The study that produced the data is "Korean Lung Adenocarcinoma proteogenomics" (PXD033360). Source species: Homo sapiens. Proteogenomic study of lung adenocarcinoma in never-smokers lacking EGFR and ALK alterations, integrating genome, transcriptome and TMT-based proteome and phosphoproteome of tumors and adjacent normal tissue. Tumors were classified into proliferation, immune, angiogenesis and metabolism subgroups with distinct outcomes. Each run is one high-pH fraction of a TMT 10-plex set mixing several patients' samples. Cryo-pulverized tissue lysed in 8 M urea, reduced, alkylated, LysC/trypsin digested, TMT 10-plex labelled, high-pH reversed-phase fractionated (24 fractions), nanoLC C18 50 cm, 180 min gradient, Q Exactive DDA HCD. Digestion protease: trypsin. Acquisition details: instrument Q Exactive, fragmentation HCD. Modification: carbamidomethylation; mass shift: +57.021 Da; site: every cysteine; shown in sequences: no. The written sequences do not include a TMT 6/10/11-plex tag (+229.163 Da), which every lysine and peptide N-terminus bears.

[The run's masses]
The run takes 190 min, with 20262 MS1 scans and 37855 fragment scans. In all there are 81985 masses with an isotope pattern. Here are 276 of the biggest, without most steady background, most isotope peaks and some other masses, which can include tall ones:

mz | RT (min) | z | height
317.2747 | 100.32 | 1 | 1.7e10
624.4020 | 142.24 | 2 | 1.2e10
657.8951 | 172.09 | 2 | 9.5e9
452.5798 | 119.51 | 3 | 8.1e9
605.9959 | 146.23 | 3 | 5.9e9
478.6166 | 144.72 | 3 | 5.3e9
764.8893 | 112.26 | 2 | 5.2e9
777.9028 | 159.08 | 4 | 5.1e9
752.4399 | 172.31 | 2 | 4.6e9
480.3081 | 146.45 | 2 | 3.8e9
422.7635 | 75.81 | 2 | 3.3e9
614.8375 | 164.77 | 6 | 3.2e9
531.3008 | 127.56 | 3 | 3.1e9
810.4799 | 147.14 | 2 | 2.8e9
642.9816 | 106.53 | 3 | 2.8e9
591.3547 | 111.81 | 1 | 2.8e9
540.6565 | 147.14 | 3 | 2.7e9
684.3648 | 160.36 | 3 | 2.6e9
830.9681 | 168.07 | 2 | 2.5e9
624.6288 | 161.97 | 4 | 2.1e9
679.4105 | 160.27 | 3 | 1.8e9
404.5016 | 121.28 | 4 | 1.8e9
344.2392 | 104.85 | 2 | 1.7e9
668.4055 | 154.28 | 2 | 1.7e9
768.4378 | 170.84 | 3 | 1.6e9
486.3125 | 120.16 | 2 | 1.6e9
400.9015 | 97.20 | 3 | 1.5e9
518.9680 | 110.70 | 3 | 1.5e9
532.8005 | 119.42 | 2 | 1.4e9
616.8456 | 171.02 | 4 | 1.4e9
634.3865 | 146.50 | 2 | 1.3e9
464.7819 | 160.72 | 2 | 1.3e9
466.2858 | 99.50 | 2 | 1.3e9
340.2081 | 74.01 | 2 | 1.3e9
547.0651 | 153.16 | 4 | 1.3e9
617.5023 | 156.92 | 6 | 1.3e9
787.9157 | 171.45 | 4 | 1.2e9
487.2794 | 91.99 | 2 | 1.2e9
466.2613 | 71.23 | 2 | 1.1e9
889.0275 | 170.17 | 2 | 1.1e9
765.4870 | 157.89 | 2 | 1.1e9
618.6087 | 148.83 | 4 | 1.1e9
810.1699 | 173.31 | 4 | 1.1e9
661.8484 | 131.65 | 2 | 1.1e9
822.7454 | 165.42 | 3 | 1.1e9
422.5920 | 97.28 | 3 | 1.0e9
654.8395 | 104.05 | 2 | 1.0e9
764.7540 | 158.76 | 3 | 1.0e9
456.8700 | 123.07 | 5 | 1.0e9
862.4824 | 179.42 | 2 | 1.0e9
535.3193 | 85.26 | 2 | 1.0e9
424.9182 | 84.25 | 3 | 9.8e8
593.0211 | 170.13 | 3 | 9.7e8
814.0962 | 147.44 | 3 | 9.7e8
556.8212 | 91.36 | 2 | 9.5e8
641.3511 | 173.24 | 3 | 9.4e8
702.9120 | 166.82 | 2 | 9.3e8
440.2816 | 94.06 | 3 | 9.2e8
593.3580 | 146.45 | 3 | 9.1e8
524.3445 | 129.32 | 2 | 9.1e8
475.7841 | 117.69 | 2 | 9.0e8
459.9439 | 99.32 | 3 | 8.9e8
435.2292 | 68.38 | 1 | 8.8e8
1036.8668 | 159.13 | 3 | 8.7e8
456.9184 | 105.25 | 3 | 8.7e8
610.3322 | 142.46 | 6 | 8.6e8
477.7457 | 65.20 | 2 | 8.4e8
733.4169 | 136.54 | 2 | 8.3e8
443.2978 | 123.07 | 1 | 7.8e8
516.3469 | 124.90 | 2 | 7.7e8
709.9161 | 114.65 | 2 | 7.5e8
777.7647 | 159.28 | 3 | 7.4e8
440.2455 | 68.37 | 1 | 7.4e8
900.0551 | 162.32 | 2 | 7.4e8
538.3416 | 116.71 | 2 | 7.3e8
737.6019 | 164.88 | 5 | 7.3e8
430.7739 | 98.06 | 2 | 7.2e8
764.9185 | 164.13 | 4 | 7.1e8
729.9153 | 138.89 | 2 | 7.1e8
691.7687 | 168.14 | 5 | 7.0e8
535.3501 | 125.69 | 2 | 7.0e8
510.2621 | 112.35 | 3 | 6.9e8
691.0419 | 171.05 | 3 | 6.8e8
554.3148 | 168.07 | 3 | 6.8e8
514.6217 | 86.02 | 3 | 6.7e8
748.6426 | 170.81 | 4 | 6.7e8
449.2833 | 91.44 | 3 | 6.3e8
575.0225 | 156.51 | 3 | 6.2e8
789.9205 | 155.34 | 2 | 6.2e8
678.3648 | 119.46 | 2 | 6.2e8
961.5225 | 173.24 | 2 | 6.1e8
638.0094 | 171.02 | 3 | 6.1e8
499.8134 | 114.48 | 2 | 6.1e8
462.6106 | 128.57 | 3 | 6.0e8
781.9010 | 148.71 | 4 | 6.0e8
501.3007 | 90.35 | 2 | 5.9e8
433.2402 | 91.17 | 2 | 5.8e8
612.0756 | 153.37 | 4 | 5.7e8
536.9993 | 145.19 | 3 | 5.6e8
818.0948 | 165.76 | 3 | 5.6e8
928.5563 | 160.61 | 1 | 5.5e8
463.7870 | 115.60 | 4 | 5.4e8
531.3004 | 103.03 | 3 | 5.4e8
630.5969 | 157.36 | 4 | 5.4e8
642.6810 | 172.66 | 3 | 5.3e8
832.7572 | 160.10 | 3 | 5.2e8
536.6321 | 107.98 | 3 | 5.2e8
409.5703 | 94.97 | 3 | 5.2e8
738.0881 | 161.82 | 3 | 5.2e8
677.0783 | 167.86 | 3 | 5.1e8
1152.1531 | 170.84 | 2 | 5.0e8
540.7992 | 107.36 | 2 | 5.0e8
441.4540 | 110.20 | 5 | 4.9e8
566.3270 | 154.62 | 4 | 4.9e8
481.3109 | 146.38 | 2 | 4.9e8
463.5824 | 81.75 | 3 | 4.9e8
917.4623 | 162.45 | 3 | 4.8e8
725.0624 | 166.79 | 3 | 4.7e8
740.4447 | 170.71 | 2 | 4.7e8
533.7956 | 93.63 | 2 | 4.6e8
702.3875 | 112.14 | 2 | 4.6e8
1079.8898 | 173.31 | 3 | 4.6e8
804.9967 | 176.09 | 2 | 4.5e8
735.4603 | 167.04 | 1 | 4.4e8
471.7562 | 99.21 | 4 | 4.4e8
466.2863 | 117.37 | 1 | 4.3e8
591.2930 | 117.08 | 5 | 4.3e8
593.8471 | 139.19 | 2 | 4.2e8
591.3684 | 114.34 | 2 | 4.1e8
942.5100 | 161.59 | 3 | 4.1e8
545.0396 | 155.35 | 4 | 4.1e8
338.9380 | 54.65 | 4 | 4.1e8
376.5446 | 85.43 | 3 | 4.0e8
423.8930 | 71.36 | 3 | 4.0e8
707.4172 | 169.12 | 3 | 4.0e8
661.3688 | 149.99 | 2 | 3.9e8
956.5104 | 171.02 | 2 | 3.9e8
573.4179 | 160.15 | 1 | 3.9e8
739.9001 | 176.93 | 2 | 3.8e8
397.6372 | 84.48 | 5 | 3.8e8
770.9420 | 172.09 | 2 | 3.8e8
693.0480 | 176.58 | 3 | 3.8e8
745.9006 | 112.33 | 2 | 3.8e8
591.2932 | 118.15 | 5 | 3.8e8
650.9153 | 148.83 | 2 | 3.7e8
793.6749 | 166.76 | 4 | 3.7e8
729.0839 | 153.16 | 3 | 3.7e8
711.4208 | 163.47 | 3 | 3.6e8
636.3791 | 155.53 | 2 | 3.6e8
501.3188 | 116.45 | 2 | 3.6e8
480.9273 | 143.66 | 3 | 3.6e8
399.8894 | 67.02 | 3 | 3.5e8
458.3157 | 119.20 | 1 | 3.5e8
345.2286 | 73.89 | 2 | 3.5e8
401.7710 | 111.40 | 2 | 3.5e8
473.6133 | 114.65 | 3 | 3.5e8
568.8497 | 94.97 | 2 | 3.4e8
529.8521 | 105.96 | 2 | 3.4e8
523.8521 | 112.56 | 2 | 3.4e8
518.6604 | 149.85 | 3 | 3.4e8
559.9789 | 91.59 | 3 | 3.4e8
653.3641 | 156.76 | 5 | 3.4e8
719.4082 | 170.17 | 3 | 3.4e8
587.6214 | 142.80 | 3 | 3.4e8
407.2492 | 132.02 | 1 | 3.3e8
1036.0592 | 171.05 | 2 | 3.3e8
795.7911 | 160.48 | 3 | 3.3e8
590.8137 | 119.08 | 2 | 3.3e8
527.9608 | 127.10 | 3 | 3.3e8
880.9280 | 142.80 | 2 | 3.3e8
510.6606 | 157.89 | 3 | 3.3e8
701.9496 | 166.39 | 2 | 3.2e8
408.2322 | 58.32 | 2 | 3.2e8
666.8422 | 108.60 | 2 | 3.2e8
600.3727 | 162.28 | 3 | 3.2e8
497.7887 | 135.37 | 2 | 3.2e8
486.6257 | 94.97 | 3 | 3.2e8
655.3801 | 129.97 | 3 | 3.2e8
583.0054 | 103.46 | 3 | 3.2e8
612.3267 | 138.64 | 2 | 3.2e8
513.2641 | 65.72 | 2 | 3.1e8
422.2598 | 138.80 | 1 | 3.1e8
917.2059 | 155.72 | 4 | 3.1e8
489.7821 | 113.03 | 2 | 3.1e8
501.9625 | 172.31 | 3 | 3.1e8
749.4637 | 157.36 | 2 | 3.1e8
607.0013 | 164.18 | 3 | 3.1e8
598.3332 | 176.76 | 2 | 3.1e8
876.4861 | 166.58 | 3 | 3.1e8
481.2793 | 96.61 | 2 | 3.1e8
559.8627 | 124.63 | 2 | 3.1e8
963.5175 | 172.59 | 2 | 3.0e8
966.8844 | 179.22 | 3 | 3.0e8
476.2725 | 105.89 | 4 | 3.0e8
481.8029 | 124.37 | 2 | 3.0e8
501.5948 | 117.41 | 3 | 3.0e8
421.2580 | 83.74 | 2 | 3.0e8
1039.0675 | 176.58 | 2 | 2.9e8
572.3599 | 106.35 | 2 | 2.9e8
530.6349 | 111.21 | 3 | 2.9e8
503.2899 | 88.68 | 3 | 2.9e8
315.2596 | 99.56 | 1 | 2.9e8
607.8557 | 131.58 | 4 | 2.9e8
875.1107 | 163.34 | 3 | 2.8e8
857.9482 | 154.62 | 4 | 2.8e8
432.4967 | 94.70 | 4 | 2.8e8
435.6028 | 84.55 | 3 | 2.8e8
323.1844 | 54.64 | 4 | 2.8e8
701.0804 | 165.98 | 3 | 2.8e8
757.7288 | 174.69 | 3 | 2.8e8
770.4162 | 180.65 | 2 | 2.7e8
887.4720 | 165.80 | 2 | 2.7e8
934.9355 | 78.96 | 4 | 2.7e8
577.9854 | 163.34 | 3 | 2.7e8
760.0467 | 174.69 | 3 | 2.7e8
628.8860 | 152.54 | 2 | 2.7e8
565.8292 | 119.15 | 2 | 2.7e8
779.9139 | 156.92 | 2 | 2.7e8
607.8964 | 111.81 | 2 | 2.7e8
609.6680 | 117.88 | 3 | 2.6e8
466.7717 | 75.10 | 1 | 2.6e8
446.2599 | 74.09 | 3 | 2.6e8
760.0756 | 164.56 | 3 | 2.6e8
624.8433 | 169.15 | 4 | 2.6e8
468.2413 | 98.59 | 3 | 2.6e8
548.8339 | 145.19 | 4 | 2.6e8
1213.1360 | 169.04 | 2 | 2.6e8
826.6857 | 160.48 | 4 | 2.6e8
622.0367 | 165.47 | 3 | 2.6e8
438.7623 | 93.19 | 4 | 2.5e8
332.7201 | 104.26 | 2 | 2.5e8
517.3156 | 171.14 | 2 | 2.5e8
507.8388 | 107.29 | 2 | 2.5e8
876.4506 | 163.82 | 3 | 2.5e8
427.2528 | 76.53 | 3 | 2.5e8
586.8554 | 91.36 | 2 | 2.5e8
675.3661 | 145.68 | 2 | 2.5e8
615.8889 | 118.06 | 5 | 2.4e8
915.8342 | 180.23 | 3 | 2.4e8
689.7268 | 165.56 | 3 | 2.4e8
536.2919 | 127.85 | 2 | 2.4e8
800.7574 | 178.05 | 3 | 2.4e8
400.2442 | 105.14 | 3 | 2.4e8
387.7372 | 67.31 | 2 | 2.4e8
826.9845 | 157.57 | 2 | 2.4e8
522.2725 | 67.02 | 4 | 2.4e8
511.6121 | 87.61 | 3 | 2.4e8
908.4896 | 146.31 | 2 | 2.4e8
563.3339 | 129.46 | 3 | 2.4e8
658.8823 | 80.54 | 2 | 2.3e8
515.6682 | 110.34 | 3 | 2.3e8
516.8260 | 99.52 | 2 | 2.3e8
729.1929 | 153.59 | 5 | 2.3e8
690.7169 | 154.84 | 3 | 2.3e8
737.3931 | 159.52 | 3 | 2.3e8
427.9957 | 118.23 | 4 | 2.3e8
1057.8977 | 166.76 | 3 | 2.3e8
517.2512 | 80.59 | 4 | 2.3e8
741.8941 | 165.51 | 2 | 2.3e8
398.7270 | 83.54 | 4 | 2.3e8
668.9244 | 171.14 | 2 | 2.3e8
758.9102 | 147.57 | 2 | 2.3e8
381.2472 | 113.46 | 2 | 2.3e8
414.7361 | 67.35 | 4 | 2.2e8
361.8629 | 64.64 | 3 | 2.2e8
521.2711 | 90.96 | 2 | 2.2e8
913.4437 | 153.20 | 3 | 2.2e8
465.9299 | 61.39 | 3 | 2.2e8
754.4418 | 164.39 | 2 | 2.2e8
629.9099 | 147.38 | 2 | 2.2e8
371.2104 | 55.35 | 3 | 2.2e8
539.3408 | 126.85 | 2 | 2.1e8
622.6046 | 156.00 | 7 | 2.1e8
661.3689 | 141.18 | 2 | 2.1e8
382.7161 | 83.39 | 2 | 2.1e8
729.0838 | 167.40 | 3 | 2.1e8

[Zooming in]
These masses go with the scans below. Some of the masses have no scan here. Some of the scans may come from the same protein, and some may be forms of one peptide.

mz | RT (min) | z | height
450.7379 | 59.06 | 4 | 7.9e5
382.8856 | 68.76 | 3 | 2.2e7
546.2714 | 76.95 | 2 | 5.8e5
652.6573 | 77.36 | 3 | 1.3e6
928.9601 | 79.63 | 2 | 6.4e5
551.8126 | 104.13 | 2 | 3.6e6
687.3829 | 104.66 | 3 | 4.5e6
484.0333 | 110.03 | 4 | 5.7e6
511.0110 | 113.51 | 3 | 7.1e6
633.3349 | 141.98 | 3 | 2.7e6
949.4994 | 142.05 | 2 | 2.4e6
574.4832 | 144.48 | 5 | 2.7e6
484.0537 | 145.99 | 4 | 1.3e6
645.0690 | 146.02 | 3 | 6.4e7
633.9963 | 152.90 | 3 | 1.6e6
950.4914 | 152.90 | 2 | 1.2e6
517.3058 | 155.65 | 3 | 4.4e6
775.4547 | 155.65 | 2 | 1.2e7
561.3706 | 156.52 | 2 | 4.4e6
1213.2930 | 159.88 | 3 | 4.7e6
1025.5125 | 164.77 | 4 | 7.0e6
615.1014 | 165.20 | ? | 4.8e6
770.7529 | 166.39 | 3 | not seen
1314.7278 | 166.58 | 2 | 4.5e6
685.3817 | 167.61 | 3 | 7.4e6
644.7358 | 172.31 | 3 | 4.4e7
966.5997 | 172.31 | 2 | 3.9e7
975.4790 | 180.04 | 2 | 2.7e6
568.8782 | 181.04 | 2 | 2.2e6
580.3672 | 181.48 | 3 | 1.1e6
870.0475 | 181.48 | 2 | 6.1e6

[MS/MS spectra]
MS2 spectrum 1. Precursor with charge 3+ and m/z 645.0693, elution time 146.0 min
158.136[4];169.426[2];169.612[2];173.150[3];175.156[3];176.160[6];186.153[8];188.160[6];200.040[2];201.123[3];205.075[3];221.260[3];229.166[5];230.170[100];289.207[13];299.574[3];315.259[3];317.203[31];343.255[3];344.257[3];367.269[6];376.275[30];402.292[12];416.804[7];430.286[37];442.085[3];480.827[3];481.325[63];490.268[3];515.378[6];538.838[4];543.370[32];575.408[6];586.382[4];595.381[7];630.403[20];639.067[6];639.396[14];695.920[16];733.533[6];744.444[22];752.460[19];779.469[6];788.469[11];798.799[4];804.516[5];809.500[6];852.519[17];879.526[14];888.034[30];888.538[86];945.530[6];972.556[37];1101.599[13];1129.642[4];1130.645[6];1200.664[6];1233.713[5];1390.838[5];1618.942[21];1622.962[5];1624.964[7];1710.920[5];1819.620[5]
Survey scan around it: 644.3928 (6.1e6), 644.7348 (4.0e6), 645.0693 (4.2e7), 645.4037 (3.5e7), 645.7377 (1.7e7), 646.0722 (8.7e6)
Ranking:
#1 SLLSNLDEVKK: very strong, 99%
Fragment annotation: {"LS internal": 201.123, "tag ion": 230.170, "a1": 289.207, "b1": 317.203, "y2++": 367.269, "y1": 376.275, "a2": 402.292, "y3++": 416.804, "b2": 430.286, "y4++": 481.325, "a3": 515.378, "y5++": 538.838, "b3": 543.370, "y6-H2O++": 586.382, "y6++": 595.381, "b4": 630.403, "parent-H2O+++": 639.067, "parent-NH3+++": 639.396, "y8++": 695.920, "y2": 733.533, "b5": 744.444, "y9++": 752.460, "b10++": 779.469, "b7": 972.556, "b8": 1101.599, "b9": 1200.664, "y8": 1390.838}

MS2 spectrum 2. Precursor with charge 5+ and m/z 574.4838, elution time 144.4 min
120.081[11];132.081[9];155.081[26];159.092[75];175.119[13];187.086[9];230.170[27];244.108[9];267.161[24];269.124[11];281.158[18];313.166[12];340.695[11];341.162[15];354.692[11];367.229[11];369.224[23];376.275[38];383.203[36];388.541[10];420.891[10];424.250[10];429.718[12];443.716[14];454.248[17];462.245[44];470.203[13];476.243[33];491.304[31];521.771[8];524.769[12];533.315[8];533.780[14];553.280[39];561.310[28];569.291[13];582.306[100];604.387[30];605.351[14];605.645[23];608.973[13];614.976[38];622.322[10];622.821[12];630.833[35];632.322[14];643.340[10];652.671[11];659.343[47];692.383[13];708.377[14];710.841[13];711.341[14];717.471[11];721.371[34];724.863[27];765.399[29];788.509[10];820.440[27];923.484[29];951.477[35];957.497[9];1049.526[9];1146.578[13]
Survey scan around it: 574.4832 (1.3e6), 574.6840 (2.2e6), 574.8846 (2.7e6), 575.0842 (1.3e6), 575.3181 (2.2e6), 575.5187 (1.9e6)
Ranking:
#1 HGHFGWPGWEMGPPGNWSPRPPR: very strong, 99%
Fragment annotation: {"imm. F": 120.081, "PG internal": 155.081, "imm. W": 159.092, "y1": 175.119, "tag ion": 230.170, "GW internal": 244.108, "PGN internal": 269.124, "b3++": 281.158, "GWP internal": 341.162, "b4++": 354.692, "b1": 367.229, "y3": 369.224, "b5++": 383.203, "y10+++": 388.541, "y11+++": 420.891, "b2": 424.250, "PGWE internal": 470.203, "b6++": 476.243, "b7++": 524.769, "a3": 533.315, "y9++": 533.780, "b8++": 553.280, "b3": 561.310, "y10++": 582.306, "y5-NH3": 605.351, "y11-NH3++": 622.322, "y11-NH3++ M+1": 622.821, "y11++": 630.833, "y12++": 659.343, "y6-NH3": 692.383, "b4": 708.377, "b10++": 710.841, "b10++ M+1": 711.341, "y13++": 724.863, "b5": 765.399, "a6": 923.484, "b6": 951.477, "y9-NH3": 1049.526, "y10-NH3": 1146.578}

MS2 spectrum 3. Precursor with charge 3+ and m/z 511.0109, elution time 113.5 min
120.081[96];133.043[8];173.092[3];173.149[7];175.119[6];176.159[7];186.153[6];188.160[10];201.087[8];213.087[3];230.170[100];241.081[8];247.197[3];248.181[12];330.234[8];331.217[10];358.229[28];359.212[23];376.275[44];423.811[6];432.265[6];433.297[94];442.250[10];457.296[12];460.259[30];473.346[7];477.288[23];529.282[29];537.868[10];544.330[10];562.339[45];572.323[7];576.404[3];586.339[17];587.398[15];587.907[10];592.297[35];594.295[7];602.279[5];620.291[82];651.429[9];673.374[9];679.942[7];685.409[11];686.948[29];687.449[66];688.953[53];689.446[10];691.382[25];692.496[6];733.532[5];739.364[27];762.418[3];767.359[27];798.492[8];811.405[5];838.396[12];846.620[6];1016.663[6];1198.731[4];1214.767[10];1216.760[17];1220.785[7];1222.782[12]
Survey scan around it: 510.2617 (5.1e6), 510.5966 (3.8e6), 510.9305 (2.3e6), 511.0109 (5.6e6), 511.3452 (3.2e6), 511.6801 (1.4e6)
Ranking:
#1 QVEVLKK: strong, 90%
Fragment annotation: {"tag ion": 230.170, "a1": 330.234, "b1": 358.229, "y1": 376.275, "y3++": 423.811, "b2": 457.296, "y4++": 473.346, "y5++": 537.868, "b3": 586.339, "y6++": 587.398, "b4": 685.409, "y2": 733.532, "b5": 798.492, "y3": 846.620}
Probably mixed in: ETCFAEEGK [z=3] - y2 433.297, b2 460.259, y3 562.339, b3 620.291, y4 691.382, y5 762.418, b4 767.359, b5 838.396

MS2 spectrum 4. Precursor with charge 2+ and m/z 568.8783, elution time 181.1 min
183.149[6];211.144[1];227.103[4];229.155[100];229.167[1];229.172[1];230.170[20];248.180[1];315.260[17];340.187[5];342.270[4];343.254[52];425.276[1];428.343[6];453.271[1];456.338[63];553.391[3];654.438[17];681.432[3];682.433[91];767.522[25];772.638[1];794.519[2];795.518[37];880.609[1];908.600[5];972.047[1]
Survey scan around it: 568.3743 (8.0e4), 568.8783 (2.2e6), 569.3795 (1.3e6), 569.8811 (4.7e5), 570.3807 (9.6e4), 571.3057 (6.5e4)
Ranking:
#1 ILPEIIPI: very strong, 99%
Fragment annotation: {"y2-H2O": 211.144, "PE internal": 227.103, "y2": 229.155, "tag ion": 230.170, "a1": 315.260, "LPE internal": 340.187, "b1": 343.254, "a2": 428.343, "LPEI internal": 453.271, "b2": 456.338, "b3": 553.391, "a4": 654.438, "b4": 682.433, "a5": 767.522, "b5": 795.518, "a6": 880.609, "b6": 908.600}

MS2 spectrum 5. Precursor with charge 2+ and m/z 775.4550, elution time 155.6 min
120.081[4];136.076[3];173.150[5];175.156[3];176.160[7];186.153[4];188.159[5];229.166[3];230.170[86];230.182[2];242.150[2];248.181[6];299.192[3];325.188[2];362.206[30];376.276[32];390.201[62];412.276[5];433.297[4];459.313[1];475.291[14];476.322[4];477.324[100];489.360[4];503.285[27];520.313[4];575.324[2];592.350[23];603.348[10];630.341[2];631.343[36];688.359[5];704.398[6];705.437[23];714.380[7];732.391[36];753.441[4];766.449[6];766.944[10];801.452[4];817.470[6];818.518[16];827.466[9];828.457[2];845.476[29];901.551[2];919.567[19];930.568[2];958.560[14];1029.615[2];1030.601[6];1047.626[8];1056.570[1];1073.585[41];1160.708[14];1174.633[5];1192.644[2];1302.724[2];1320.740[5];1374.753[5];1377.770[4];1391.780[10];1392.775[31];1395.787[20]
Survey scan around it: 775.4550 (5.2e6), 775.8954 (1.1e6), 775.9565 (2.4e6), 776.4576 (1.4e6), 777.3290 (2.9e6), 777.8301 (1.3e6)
Ranking:
#1 CLQTLLDTK: very strong, 99%
Fragment annotation: {"tag ion": 230.170, "LQ internal": 242.150, "a1": 362.206, "y1": 376.276, "b1": 390.201, "y2-H2O": 459.313, "a2": 475.291, "y2": 477.324, "b2": 503.285, "y3-NH3": 575.324, "y3": 592.350, "a3": 603.348, "b3": 631.343, "a4": 704.398, "y4": 705.437, "b4-H2O": 714.380, "b4": 732.391, "parent-H2O++": 766.449, "parent-NH3++": 766.944, "y5": 818.518, "b5-H2O": 827.466, "b5-NH3": 828.457, "b5": 845.476, "y6-H2O": 901.551, "y6": 919.567, "a6": 930.568, "b6": 958.560, "y7-H2O": 1029.615, "y7-NH3": 1030.601, "y7": 1047.626, "b7": 1073.585, "y8": 1160.708, "b8": 1174.633}

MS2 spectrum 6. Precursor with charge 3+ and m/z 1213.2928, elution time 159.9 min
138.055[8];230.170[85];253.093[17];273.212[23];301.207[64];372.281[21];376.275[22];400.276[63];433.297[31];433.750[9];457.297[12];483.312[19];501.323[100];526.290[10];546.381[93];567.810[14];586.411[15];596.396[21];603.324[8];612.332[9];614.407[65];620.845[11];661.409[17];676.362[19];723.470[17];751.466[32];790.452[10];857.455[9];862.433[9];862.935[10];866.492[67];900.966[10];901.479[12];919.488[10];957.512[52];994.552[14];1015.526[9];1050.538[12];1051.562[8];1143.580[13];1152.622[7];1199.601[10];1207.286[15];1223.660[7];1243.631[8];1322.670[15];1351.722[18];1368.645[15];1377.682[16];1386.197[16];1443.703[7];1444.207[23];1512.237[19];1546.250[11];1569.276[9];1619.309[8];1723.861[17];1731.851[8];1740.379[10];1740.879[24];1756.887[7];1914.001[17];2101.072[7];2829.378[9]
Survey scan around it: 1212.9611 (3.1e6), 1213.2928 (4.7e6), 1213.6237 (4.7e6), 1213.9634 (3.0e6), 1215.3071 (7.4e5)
Ranking:
#1 AVTLHDQGTAQWADLSSQFYLREEDIGK as its M+1 isotope: very strong, 99%
Fragment annotation: {"tag ion": 230.170, "HD internal": 253.093, "a1": 273.212, "b1": 301.207, "a2": 372.281, "y1": 376.275, "b2": 400.276, "y2": 433.297, "b6++": 433.750, "b3-H2O": 483.312, "b3": 501.323, "b8++": 526.290, "y3": 546.381, "b9-H2O++": 567.810, "a4": 586.411, "b4-H2O": 596.396, "b10-H2O++": 603.324, "b10++": 612.332, "b4": 614.407, "y4": 661.409, "b11++": 676.362, "a5": 723.470, "b5": 751.466, "y5": 790.452, "y12++": 857.455, "b14++": 862.433, "b14++ M+1": 862.935, "b6": 866.492, "y13++": 900.966, "y6-H2O": 901.479, "y6": 919.488, "y14++": 957.512, "b7": 994.552, "y16++": 1050.538, "b19++": 1143.580, "b9": 1152.622, "parent-NH3+++": 1207.286, "b10": 1223.660, "b11": 1351.722, "y22-NH3++": 1377.682, "y22++": 1386.197, "y23++": 1443.703, "y23++ M+1": 1444.207, "y24++": 1512.237, "b25++": 1546.250, "y26++": 1619.309, "b14": 1723.861, "y14": 1914.001}

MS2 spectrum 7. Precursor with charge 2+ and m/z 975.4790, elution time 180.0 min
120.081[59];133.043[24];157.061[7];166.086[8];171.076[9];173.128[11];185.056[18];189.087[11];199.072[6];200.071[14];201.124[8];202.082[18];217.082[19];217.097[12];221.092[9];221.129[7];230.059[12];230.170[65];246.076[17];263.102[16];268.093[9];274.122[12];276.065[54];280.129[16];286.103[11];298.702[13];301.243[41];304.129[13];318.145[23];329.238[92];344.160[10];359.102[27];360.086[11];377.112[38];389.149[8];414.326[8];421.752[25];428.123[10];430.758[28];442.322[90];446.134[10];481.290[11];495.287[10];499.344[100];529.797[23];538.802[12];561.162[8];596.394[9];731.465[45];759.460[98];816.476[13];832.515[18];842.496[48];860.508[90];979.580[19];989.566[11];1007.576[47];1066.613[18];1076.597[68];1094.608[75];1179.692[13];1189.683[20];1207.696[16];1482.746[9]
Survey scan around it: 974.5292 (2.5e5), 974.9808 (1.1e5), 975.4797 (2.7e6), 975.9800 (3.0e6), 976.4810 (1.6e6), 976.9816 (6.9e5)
Ranking:
#1 VLGPYTFSICDTSNF: very strong, 99%
Fragment annotation: {"imm. F": 120.081, "imm. C(cam)": 133.043, "y1": 166.086, "TS-H2O internal": 171.076, "SI-CO internal": 173.128, "TS internal": 189.087, "DT-H2O internal": 199.072, "SI internal": 201.124, "SN internal": 202.082, "DT internal": 217.082, "tag ion": 230.170, "y2-NH3": 263.102, "IC internal": 274.122, "CD internal": 276.065, "y2": 280.129, "a1": 301.243, "GPY internal": 318.145, "b1": 329.238, "CDT-H2O internal": 359.102, "CDT internal": 377.112, "ICD internal": 389.149, "a2": 414.326, "b2": 442.322, "b3": 499.344, "b4": 596.394, "a5": 731.465, "b5": 759.460, "a6": 832.515, "b6-H2O": 842.496, "b6": 860.508, "a7": 979.580, "b7-H2O": 989.566, "b7": 1007.576, "a8": 1066.613, "b8-H2O": 1076.597, "b8": 1094.608, "a9": 1179.692, "b9-H2O": 1189.683, "b9": 1207.696, "b11": 1482.746}

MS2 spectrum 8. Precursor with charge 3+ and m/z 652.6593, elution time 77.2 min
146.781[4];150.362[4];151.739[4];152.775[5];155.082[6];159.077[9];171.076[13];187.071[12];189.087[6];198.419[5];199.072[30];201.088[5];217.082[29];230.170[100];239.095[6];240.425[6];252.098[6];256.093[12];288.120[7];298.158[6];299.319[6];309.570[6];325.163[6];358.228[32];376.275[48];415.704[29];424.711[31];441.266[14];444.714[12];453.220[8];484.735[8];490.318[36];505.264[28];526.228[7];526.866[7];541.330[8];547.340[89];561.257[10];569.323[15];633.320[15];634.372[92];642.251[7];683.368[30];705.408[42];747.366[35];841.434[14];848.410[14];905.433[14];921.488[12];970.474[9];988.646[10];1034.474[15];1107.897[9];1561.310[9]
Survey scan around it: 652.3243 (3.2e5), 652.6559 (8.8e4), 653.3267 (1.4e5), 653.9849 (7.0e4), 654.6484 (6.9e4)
Ranking:
#1 QM[Oxidation]QNTGESEASGNK as its M+1 isotope: very strong, 99%
Fragment annotation: {"TG internal": 159.077, "GE internal": 187.071, "ES-CO internal": 189.087, "ES-H2O internal": 199.072, "EA internal": 201.088, "ES internal": 217.082, "tag ion": 230.170, "TGE internal": 288.120, "b1": 358.228, "y1": 376.275, "b2-CH4SO": 441.266, "y2": 490.318, "b2": 505.264, "y3": 547.340, "b3-CH4SO": 569.323, "b3": 633.320, "y4": 634.372, "b4-CH4SO": 683.368, "y5": 705.408, "b4": 747.366, "b6-CH4SO": 841.434, "b5": 848.410, "b6": 905.433, "y7": 921.488, "b7-CH4SO": 970.474, "b7": 1034.474}

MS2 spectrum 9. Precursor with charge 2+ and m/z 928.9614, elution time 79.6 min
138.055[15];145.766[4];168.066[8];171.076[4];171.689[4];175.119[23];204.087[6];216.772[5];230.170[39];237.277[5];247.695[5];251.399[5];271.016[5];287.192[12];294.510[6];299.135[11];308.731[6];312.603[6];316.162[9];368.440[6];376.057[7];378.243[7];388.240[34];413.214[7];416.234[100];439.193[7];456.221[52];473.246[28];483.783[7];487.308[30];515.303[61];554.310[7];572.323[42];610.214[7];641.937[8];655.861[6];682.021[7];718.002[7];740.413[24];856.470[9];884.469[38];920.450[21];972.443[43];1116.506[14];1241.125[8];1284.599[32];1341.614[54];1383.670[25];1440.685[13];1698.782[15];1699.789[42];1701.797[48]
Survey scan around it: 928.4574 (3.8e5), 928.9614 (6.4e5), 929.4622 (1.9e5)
Ranking: no confident match

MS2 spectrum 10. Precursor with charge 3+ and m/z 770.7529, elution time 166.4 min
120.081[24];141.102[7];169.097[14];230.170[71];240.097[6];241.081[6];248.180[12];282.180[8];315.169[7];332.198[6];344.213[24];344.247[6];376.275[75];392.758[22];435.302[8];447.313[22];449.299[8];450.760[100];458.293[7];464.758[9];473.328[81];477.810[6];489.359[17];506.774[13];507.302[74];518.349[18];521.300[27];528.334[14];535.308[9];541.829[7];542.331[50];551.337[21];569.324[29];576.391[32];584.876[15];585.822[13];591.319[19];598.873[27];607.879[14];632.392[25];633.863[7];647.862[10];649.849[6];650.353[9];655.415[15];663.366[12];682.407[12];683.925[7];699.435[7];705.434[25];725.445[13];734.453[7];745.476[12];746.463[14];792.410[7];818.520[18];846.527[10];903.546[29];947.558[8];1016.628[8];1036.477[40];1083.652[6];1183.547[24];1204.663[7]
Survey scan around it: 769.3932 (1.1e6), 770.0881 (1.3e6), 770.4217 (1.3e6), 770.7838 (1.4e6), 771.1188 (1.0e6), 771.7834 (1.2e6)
Ranking:
#1 NPQIM[Oxidation]YLEQELESLK as its M+1 isotope: very strong, 99%
Fragment annotation: {"tag ion": 230.170, "b1": 344.213, "y1": 376.275, "y2": 489.359, "b3": 569.324, "y3": 576.391, "b4": 682.407, "y4": 705.434, "y5": 818.520, "y6": 947.558, "y8": 1204.663}

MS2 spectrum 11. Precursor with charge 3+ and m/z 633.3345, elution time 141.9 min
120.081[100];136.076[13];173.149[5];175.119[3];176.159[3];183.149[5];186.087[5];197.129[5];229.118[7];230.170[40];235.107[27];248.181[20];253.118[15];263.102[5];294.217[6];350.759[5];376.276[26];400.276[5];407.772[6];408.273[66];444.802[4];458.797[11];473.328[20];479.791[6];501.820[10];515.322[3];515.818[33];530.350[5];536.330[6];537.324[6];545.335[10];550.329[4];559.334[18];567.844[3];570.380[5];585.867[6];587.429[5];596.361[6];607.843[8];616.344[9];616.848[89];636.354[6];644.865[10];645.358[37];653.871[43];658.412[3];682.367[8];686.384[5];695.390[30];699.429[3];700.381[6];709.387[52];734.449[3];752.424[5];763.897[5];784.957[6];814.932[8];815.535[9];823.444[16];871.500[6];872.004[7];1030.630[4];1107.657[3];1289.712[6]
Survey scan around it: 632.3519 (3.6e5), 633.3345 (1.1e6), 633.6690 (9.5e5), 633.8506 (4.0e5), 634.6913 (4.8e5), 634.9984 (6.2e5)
Ranking:
#1 KLDTNSDGQLDFS: very strong, 99%
Fragment annotation: {"imm. F": 120.081, "GQ internal": 186.087, "LD internal": 229.118, "tag ion": 230.170, "y2-H2O": 235.107, "y2": 253.118, "DF internal": 263.102, "b1++": 294.217, "b2++": 350.759, "b3++": 408.273, "b4++": 458.797, "b5++": 515.818, "b6-H2O++": 550.329, "b6++": 559.334, "b1": 587.429, "b7-H2O++": 607.843, "b7++": 616.848, "b8-H2O++": 636.354, "b8++": 645.358, "b9-H2O++": 700.381, "b9++": 709.387, "b11-NH3++": 814.932, "b3": 815.535, "b11++": 823.444, "b5": 1030.630, "b8": 1289.712}

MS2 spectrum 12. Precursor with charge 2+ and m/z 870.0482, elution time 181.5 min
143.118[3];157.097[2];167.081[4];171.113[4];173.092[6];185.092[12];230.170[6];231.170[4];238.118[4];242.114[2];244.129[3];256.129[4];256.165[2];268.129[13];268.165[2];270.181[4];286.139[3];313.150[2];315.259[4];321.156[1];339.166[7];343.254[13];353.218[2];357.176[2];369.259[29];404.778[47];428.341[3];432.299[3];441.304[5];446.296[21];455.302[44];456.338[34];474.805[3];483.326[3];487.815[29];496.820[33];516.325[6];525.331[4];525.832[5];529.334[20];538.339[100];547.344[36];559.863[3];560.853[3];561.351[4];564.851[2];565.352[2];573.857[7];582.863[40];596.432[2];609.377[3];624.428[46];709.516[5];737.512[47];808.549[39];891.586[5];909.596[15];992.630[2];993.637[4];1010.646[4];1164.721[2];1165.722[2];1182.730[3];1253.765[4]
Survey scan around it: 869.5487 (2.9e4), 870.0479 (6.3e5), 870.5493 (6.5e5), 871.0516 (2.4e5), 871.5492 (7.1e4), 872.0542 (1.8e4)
Ranking:
#1 IIPAIATTTAAVVGLV: very strong, 99%
Fragment annotation: {"tag ion": 230.170, "y2": 231.170, "TAA internal": 244.129, "AIA internal": 256.165, "y3-H2O": 270.181, "a1": 315.259, "b1": 343.254, "PAIA internal": 353.218, "a2": 428.341, "b2": 456.338, "a4": 596.432, "b4": 624.428, "a5": 709.516, "b5": 737.512, "b6": 808.549, "b7-H2O": 891.586, "b7": 909.596, "b8-H2O": 992.630, "b8": 1010.646, "b10-H2O": 1164.721, "b10-H2O M+1": 1165.722, "b10": 1182.730, "b11": 1253.765}

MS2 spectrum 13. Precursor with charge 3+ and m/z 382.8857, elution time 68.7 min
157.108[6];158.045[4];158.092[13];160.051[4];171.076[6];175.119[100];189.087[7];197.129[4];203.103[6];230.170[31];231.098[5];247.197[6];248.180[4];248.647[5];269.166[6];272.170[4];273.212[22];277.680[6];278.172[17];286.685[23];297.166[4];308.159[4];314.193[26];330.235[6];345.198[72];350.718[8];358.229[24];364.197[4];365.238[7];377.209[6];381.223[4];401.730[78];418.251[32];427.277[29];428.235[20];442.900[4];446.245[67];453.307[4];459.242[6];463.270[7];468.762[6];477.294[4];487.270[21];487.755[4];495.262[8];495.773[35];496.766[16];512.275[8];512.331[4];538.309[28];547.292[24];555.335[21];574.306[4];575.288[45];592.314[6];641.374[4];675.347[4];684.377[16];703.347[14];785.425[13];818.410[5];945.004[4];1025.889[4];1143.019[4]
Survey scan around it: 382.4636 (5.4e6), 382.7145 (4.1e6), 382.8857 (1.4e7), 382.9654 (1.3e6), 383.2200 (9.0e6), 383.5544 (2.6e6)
Ranking:
#1 DTEQLRR: moderate, 70%
Fragment annotation: {"y1-H2O": 157.108, "y1-NH3": 158.092, "y1": 175.119, "TE-CO internal": 203.103, "tag ion": 230.170, "TE internal": 231.098, "y4-NH3++": 278.172, "y4++": 286.685, "y2-NH3": 314.193, "b1": 345.198, "parent-NH3+++": 377.209, "y6++": 401.730, "a2": 418.251, "y3-NH3": 427.277, "b2-H2O": 428.235, "b2": 446.245, "a3": 547.292, "y4-NH3": 555.335, "b3": 575.288, "a4": 675.347, "y5-NH3": 684.377, "b4": 703.347, "y6-NH3": 785.425}

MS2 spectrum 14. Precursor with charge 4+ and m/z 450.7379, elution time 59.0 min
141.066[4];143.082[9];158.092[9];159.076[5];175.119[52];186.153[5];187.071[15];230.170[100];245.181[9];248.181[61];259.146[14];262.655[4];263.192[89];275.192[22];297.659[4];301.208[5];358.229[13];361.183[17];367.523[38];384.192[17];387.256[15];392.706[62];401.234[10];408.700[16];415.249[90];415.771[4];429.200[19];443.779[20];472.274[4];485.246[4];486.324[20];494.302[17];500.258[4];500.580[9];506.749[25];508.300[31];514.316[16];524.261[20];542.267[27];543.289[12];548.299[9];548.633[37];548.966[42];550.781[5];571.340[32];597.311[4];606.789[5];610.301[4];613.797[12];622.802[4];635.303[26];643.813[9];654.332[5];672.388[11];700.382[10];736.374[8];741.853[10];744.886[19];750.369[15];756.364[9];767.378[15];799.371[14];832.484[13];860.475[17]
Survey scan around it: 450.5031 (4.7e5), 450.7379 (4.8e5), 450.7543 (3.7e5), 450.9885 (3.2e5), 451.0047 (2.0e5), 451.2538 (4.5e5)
Ranking:
#1 AGGVGEAGRP[Oxidation]GERGER: moderate, 70%
Fragment annotation: {"y1-NH3": 158.092, "y1": 175.119, "tag ion": 230.170, "y4++": 259.146, "b1": 301.208, "b2": 358.229, "y3": 361.183, "y10+++": 367.523, "a3": 387.256, "y7++": 408.700, "b3": 415.249, "a4": 486.324, "y4-NH3": 500.258, "y15+++": 500.580, "y9-NH3++": 506.749, "b4": 514.316, "y10-NH3++": 542.267, "y10++": 550.781, "b5": 571.340, "y11-NH3++": 606.789, "y12-NH3++": 635.303, "y12++": 643.813, "a6": 672.388, "b6": 700.382, "y15-NH3++": 741.853, "y15++": 750.369, "y7-NH3": 799.371}

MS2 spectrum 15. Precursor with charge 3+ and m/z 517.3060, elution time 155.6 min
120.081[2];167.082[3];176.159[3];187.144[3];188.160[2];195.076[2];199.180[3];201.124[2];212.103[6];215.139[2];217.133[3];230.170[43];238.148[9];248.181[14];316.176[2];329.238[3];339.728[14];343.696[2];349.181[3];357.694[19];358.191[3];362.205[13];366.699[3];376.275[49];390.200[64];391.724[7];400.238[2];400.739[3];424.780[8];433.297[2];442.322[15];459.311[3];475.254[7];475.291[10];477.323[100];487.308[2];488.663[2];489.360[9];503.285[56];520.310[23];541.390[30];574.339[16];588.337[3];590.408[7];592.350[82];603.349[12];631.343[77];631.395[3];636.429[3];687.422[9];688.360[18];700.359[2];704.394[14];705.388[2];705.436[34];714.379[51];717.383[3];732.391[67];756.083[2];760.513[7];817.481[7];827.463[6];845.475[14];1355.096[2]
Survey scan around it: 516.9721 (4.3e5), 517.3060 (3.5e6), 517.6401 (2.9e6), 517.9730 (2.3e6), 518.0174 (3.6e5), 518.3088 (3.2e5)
Same neutral mass as scan 5, in a different charge state and at about the same time. Shared peaks include scan 5's b2, b3, b4, b5, y1, y2, y3 and y4.
Ranking:
#1 CLQTLLDTK: very strong, 99%
Fragment annotation: {"TL-CO internal": 187.144, "TL internal": 215.139, "tag ion": 230.170, "a1": 362.205, "y1": 376.275, "b1": 390.200, "y2-H2O": 459.311, "a2": 475.291, "y2": 477.323, "b2": 503.285, "y3-H2O": 574.339, "y3": 592.350, "a3": 603.349, "b3": 631.343, "y4-H2O": 687.422, "a4": 704.394, "y4": 705.436, "b4-H2O": 714.379, "b4": 732.391, "a5": 817.481, "b5-H2O": 827.463, "b5": 845.475}

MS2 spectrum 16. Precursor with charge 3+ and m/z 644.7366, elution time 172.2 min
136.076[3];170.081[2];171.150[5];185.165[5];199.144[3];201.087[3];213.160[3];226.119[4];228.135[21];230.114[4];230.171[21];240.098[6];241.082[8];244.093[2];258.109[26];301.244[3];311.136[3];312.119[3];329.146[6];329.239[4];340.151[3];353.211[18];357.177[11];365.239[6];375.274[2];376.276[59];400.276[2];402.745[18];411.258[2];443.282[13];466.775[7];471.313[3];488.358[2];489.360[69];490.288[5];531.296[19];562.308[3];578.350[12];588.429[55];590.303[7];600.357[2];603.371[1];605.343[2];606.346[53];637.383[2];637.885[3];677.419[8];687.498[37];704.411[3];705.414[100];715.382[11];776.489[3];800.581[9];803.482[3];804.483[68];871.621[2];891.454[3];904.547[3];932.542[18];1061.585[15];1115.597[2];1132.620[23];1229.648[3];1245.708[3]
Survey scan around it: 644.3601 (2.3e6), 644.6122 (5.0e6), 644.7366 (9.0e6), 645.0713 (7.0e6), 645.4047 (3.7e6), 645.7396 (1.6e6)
Ranking:
#1 VNYVVQEAIVVIK: very strong, 99%
Fragment annotation: {"imm. Y": 136.076, "VV-CO internal": 171.150, "IV-CO internal": 185.165, "VV internal": 199.144, "EA internal": 201.087, "IV internal": 213.160, "VQ internal": 228.135, "QE-CO internal": 230.114, "tag ion": 230.171, "QE-H2O internal": 240.098, "QE internal": 258.109, "a1": 301.244, "QEA-H2O internal": 311.136, "QEA internal": 329.146, "b1": 329.239, "VQE internal": 357.177, "y1": 376.276, "b2": 443.282, "y2": 489.360, "a3": 578.350, "y3": 588.429, "b3": 606.346, "a4": 677.419, "y4": 687.498, "b4": 705.414, "a5": 776.489, "y5": 800.581, "b5": 804.483, "y6": 871.621, "a6": 904.547, "b6": 932.542, "b7": 1061.585, "b8-NH3": 1115.597, "b8": 1132.620, "b9": 1245.708}

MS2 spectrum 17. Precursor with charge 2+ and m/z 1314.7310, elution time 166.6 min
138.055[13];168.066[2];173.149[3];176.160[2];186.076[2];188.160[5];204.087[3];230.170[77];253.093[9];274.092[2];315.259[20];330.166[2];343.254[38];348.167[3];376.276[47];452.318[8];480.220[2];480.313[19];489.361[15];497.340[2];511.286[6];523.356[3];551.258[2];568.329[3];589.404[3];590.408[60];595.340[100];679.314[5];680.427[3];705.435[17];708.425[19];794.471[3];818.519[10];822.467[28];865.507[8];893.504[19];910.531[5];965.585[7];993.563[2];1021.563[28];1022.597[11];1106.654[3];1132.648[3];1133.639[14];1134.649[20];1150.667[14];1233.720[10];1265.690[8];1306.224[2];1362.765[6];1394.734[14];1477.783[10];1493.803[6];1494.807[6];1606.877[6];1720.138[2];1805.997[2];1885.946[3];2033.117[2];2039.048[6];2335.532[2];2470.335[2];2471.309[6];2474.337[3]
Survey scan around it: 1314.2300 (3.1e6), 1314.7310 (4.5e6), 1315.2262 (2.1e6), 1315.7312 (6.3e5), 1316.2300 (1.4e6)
Ranking:
#1 LHDINAQLVEDQGFLDTLK as its M+1 isotope: very strong, 99%
Fragment annotation: {"tag ion": 230.170, "HD internal": 253.093, "a1": 315.259, "LDT internal": 330.166, "b1": 343.254, "y1": 376.276, "a2": 452.318, "HDIN internal": 480.220, "b2": 480.313, "y2": 489.361, "y3": 590.408, "b3": 595.340, "a4": 680.427, "y4": 705.435, "b4": 708.425, "a5": 794.471, "y5": 818.519, "b5": 822.467, "a6": 865.507, "b6": 893.504, "y6": 965.585, "a7": 993.563, "b7": 1021.563, "a8": 1106.654, "y8-H2O": 1132.648, "y8-NH3": 1133.639, "b8": 1134.649, "y8": 1150.667, "b9": 1233.720, "y9": 1265.690, "b10": 1362.765, "y10": 1394.734, "b11": 1477.783, "y11": 1493.803, "y11 M+1": 1494.807, "y12": 1606.877, "y14": 1805.997, "y16": 2033.117}

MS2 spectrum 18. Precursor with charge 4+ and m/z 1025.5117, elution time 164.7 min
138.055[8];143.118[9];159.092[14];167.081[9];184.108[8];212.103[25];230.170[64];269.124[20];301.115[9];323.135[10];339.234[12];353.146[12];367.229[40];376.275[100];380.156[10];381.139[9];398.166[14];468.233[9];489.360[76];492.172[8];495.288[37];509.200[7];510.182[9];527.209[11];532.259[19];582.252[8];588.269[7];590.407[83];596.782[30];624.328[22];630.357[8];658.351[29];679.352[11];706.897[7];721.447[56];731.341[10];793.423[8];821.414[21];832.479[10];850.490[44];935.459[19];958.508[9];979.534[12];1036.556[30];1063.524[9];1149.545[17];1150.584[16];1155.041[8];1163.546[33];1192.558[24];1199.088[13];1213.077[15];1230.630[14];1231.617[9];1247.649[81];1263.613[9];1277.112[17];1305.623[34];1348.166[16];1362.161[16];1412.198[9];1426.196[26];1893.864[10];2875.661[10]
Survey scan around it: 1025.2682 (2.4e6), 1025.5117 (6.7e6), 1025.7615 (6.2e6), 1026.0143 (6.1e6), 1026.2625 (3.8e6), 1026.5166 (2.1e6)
Ranking:
#1 HQYYNQEWTLWDRFEVQGLQPNGEEMTLK as its M+1 isotope: very strong, 99%
Fragment annotation: {"imm. W": 159.092, "PN-CO internal": 184.108, "PN internal": 212.103, "tag ion": 230.170, "PNG internal": 269.124, "NGE internal": 301.115, "a1": 339.234, "b1": 367.229, "y1": 376.275, "PNGE internal": 398.166, "b5++": 468.233, "y2": 489.360, "b2": 495.288, "PNGEE internal": 527.209, "b6++": 532.259, "b7-NH3++": 588.269, "y3": 590.407, "b7++": 596.782, "y9++": 624.328, "a3": 630.357, "b3": 658.351, "y10-H2O++": 679.352, "y4": 721.447, "b9-H2O++": 731.341, "a4": 793.423, "b4": 821.414, "y5-H2O": 832.479, "y5": 850.490, "b5": 935.459, "y6": 979.534, "y7": 1036.556, "b6": 1063.524, "b15-NH3++": 1155.041, "b15++": 1163.546, "b7": 1192.558, "b16++": 1213.077, "y9-NH3": 1230.630, "y9": 1247.649, "b17++": 1277.112, "b18++": 1305.623, "b19++": 1362.161, "b20++": 1426.196, "b12": 1893.864}

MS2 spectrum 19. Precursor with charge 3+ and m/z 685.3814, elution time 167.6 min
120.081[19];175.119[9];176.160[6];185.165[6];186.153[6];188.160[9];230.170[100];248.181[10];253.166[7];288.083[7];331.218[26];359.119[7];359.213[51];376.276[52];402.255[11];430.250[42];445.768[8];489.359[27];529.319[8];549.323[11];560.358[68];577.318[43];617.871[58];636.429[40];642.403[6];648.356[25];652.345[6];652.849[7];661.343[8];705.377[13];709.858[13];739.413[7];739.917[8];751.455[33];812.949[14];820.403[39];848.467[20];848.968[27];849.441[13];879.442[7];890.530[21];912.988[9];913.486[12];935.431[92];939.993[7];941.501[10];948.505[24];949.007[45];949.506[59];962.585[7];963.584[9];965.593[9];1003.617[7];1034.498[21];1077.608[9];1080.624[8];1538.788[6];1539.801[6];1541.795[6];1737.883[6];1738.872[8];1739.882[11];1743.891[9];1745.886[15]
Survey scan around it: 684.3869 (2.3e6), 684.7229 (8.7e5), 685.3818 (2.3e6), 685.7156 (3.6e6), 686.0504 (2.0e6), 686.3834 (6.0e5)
Ranking:
#1 EAFAGDDVIRDFLK: very strong, 99%
Fragment annotation: {"imm. F": 120.081, "tag ion": 230.170, "GDD internal": 288.083, "a1": 331.218, "AGDD internal": 359.119, "b1": 359.213, "y1": 376.276, "a2": 402.255, "b2": 430.250, "y5-NH3++": 445.768, "y2": 489.359, "a3": 549.323, "y7++": 560.358, "b3": 577.318, "y8++": 617.871, "y3": 636.429, "b4": 648.356, "b10++": 652.345, "b10++ M+1": 652.849, "b5": 705.377, "b11++": 709.858, "y11++": 739.413, "y11++ M+1": 739.917, "y4": 751.455, "y12++": 812.949, "b6": 820.403, "y13++": 848.467, "y13++ M+1": 848.968, "y5-NH3": 890.530, "b7": 935.431, "y6-NH3": 1003.617, "b8": 1034.498}

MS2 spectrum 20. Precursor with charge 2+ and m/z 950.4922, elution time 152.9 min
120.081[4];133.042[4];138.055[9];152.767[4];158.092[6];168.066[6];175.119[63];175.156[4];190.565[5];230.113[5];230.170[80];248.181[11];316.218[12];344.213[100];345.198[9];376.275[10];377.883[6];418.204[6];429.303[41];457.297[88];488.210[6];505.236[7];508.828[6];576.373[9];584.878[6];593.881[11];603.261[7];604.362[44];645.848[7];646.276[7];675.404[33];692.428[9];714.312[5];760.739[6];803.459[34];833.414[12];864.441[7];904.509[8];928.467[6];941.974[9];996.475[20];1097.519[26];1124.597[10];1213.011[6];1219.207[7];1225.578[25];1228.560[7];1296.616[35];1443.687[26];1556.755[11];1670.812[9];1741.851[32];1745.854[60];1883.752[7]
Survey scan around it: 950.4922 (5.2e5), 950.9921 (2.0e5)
Ranking:
#1 NLFAQTYGLTGSQDR: very strong, 99%
Fragment annotation: {"imm. F": 120.081, "y1-NH3": 158.092, "y1": 175.119, "QT internal": 230.113, "tag ion": 230.170, "a1": 316.218, "b1": 344.213, "y3": 418.204, "a2": 429.303, "b2": 457.297, "y4-NH3": 488.210, "y4": 505.236, "a3": 576.373, "b3": 604.362, "y6-NH3": 646.276, "b4": 675.404, "b5": 803.459, "y8": 833.414, "b6": 904.509, "parent-NH3++": 941.974, "y9": 996.475, "y10": 1097.519, "b8": 1124.597, "y11": 1225.578, "y12": 1296.616, "y13": 1443.687, "y14": 1556.755}

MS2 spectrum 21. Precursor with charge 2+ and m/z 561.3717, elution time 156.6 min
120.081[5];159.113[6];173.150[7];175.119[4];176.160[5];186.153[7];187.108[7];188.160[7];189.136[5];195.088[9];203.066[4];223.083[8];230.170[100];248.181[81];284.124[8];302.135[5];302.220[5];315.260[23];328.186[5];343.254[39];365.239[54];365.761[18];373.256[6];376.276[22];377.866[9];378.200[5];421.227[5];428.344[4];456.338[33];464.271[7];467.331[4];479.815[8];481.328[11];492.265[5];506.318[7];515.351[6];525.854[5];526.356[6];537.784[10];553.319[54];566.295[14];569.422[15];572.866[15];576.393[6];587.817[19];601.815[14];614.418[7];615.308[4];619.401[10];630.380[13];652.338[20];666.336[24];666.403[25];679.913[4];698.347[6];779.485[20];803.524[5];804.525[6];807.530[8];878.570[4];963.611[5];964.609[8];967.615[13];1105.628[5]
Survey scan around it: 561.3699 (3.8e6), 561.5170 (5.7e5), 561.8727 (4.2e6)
Ranking: no reliable match

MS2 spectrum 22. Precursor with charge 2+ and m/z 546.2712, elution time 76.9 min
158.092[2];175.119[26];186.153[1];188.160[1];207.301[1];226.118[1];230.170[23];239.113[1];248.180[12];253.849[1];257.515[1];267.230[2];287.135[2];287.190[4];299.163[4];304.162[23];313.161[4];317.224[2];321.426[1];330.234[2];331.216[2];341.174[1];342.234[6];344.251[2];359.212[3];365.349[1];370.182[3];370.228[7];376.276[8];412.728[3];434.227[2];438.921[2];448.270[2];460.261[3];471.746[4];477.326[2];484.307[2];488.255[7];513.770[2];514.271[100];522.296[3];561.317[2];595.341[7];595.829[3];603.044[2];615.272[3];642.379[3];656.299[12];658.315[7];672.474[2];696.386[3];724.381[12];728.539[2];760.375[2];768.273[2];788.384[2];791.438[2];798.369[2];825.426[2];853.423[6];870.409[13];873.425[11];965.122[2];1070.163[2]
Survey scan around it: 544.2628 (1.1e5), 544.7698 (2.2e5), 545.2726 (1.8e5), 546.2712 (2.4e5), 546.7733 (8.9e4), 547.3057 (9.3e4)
Ranking:
#1 GM[Oxidation]PQEER: very weak, 30%
Fragment annotation: {"y1-NH3": 158.092, "y1": 175.119, "tag ion": 230.170, "y2-NH3": 287.135, "b1": 287.190, "y2": 304.162, "b2-CH4SO": 370.228, "b2": 434.227, "parent-CH4SO++": 514.271, "b4-CH4SO": 595.341, "y5": 658.315, "b5-CH4SO": 724.381, "b5": 788.384, "b6-CH4SO": 853.423}

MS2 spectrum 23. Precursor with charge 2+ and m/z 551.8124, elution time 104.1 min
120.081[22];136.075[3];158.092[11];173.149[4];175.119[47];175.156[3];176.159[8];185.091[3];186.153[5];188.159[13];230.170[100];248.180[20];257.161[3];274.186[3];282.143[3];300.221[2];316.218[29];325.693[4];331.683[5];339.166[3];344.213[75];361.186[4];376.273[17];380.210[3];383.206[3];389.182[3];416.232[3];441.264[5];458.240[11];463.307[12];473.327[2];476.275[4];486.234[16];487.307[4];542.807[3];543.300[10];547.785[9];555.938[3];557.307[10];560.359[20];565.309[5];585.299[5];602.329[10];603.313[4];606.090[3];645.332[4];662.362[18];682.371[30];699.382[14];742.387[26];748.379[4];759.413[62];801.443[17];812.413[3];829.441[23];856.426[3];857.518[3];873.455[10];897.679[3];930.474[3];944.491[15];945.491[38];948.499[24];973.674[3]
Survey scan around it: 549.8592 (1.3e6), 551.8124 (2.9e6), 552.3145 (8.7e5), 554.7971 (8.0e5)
Ranking:
#1 NPPSGFVR: very strong, 99%
Fragment annotation: {"imm. F": 120.081, "y1-NH3": 158.092, "y1": 175.119, "PS internal": 185.091, "tag ion": 230.170, "y2-NH3": 257.161, "y2": 274.186, "PPS internal": 282.143, "a1": 316.218, "y6++": 331.683, "PPSG internal": 339.166, "b1": 344.213, "y7++": 380.210, "PSGF internal": 389.182, "b2": 441.264, "PPSGF internal": 486.234, "parent-H2O++": 542.807, "parent-NH3++": 543.300, "y5": 565.309, "PPSGFV internal": 585.299, "y6-NH3": 645.332, "y6": 662.362, "b5": 682.371, "y7-NH3": 742.387, "y7": 759.413, "a6": 801.443, "b6-NH3": 812.413, "b6": 829.441}

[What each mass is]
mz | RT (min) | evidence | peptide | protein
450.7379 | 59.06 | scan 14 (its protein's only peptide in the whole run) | AGGVGEAGRP[Oxidation]GERGER (uncertain) | COL7A1, if the peptide is right (rests on one peptide)
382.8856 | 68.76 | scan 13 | DTEQLRR (uncertain) | CGN, if the peptide is right
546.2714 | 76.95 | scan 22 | GM[Oxidation]PQEER (only a guess) | DDX39B, if the peptide is right
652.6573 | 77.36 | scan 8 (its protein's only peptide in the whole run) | QM[Oxidation]QNTGESEASGNK as its M+1 isotope | IFIT3 (rests on one peptide)
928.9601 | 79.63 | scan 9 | no label | -
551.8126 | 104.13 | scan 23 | NPPSGFVR | ROCK1
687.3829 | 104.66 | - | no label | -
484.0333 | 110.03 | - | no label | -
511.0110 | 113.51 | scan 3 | QVEVLKK | CGN
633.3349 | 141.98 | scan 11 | KLDTNSDGQLDFS | S100A11
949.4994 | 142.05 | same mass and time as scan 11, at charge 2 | KLDTNSDGQLDFS | S100A11
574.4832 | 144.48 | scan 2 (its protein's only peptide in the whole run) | HGHFGWPGWEMGPPGNWSPRPPR | SQSTM1 (rests on one peptide)
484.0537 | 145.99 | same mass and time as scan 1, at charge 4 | SLLSNLDEVKK | PDCD6IP
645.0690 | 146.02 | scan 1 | SLLSNLDEVKK | PDCD6IP
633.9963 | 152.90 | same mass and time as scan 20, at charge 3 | NLFAQTYGLTGSQDR | UBA1
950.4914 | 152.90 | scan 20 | NLFAQTYGLTGSQDR | UBA1
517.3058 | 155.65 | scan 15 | CLQTLLDTK | GCN1
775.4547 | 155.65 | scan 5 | CLQTLLDTK | GCN1
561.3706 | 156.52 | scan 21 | no label | -
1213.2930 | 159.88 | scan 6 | AVTLHDQGTAQWADLSSQFYLREEDIGK as its M+1 isotope | UBA1
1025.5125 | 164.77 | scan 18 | HQYYNQEWTLWDRFEVQGLQPNGEEMTLK as its M+1 isotope | UBA1
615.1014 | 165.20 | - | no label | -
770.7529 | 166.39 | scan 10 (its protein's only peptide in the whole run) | NPQIM[Oxidation]YLEQELESLK as its M+1 isotope | MTUS1 (rests on one peptide)
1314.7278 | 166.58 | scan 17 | LHDINAQLVEDQGFLDTLK as its M+1 isotope | AP1B1
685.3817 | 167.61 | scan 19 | EAFAGDDVIRDFLK | UTP14A (or a close relative)
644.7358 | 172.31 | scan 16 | VNYVVQEAIVVIK | AP1B1
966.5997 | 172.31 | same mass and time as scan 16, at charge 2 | VNYVVQEAIVVIK | AP1B1
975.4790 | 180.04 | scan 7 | VLGPYTFSICDTSNF | UBA1
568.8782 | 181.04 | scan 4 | ILPEIIPI | GCN1
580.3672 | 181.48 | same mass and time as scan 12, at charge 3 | IIPAIATTTAAVVGLV | UBA1
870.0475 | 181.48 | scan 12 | IIPAIATTTAAVVGLV | UBA1

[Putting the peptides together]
- Scans 4, 5 and 15: 2 peptides of Stalled ribosome sensor GCN1 (GCN1, Q92616). These scans cover residues 1595-1603 and 1960-1967 of its 2671 residues.
- Scans 6, 7, 12, 18 and 20: 5 peptides of Ubiquitin-like modifier-activating enzyme 1 (UBA1, P22314). These scans cover residues 98-125, 269-283, 770-784, 890-905 and 945-973 of its 1058 residues.
- Scans 16 and 17: 2 peptides of AP-1 complex subunit beta-1 (AP1B1, Q10567). These scans cover residues 148-166 and 403-415 of its 949 residues.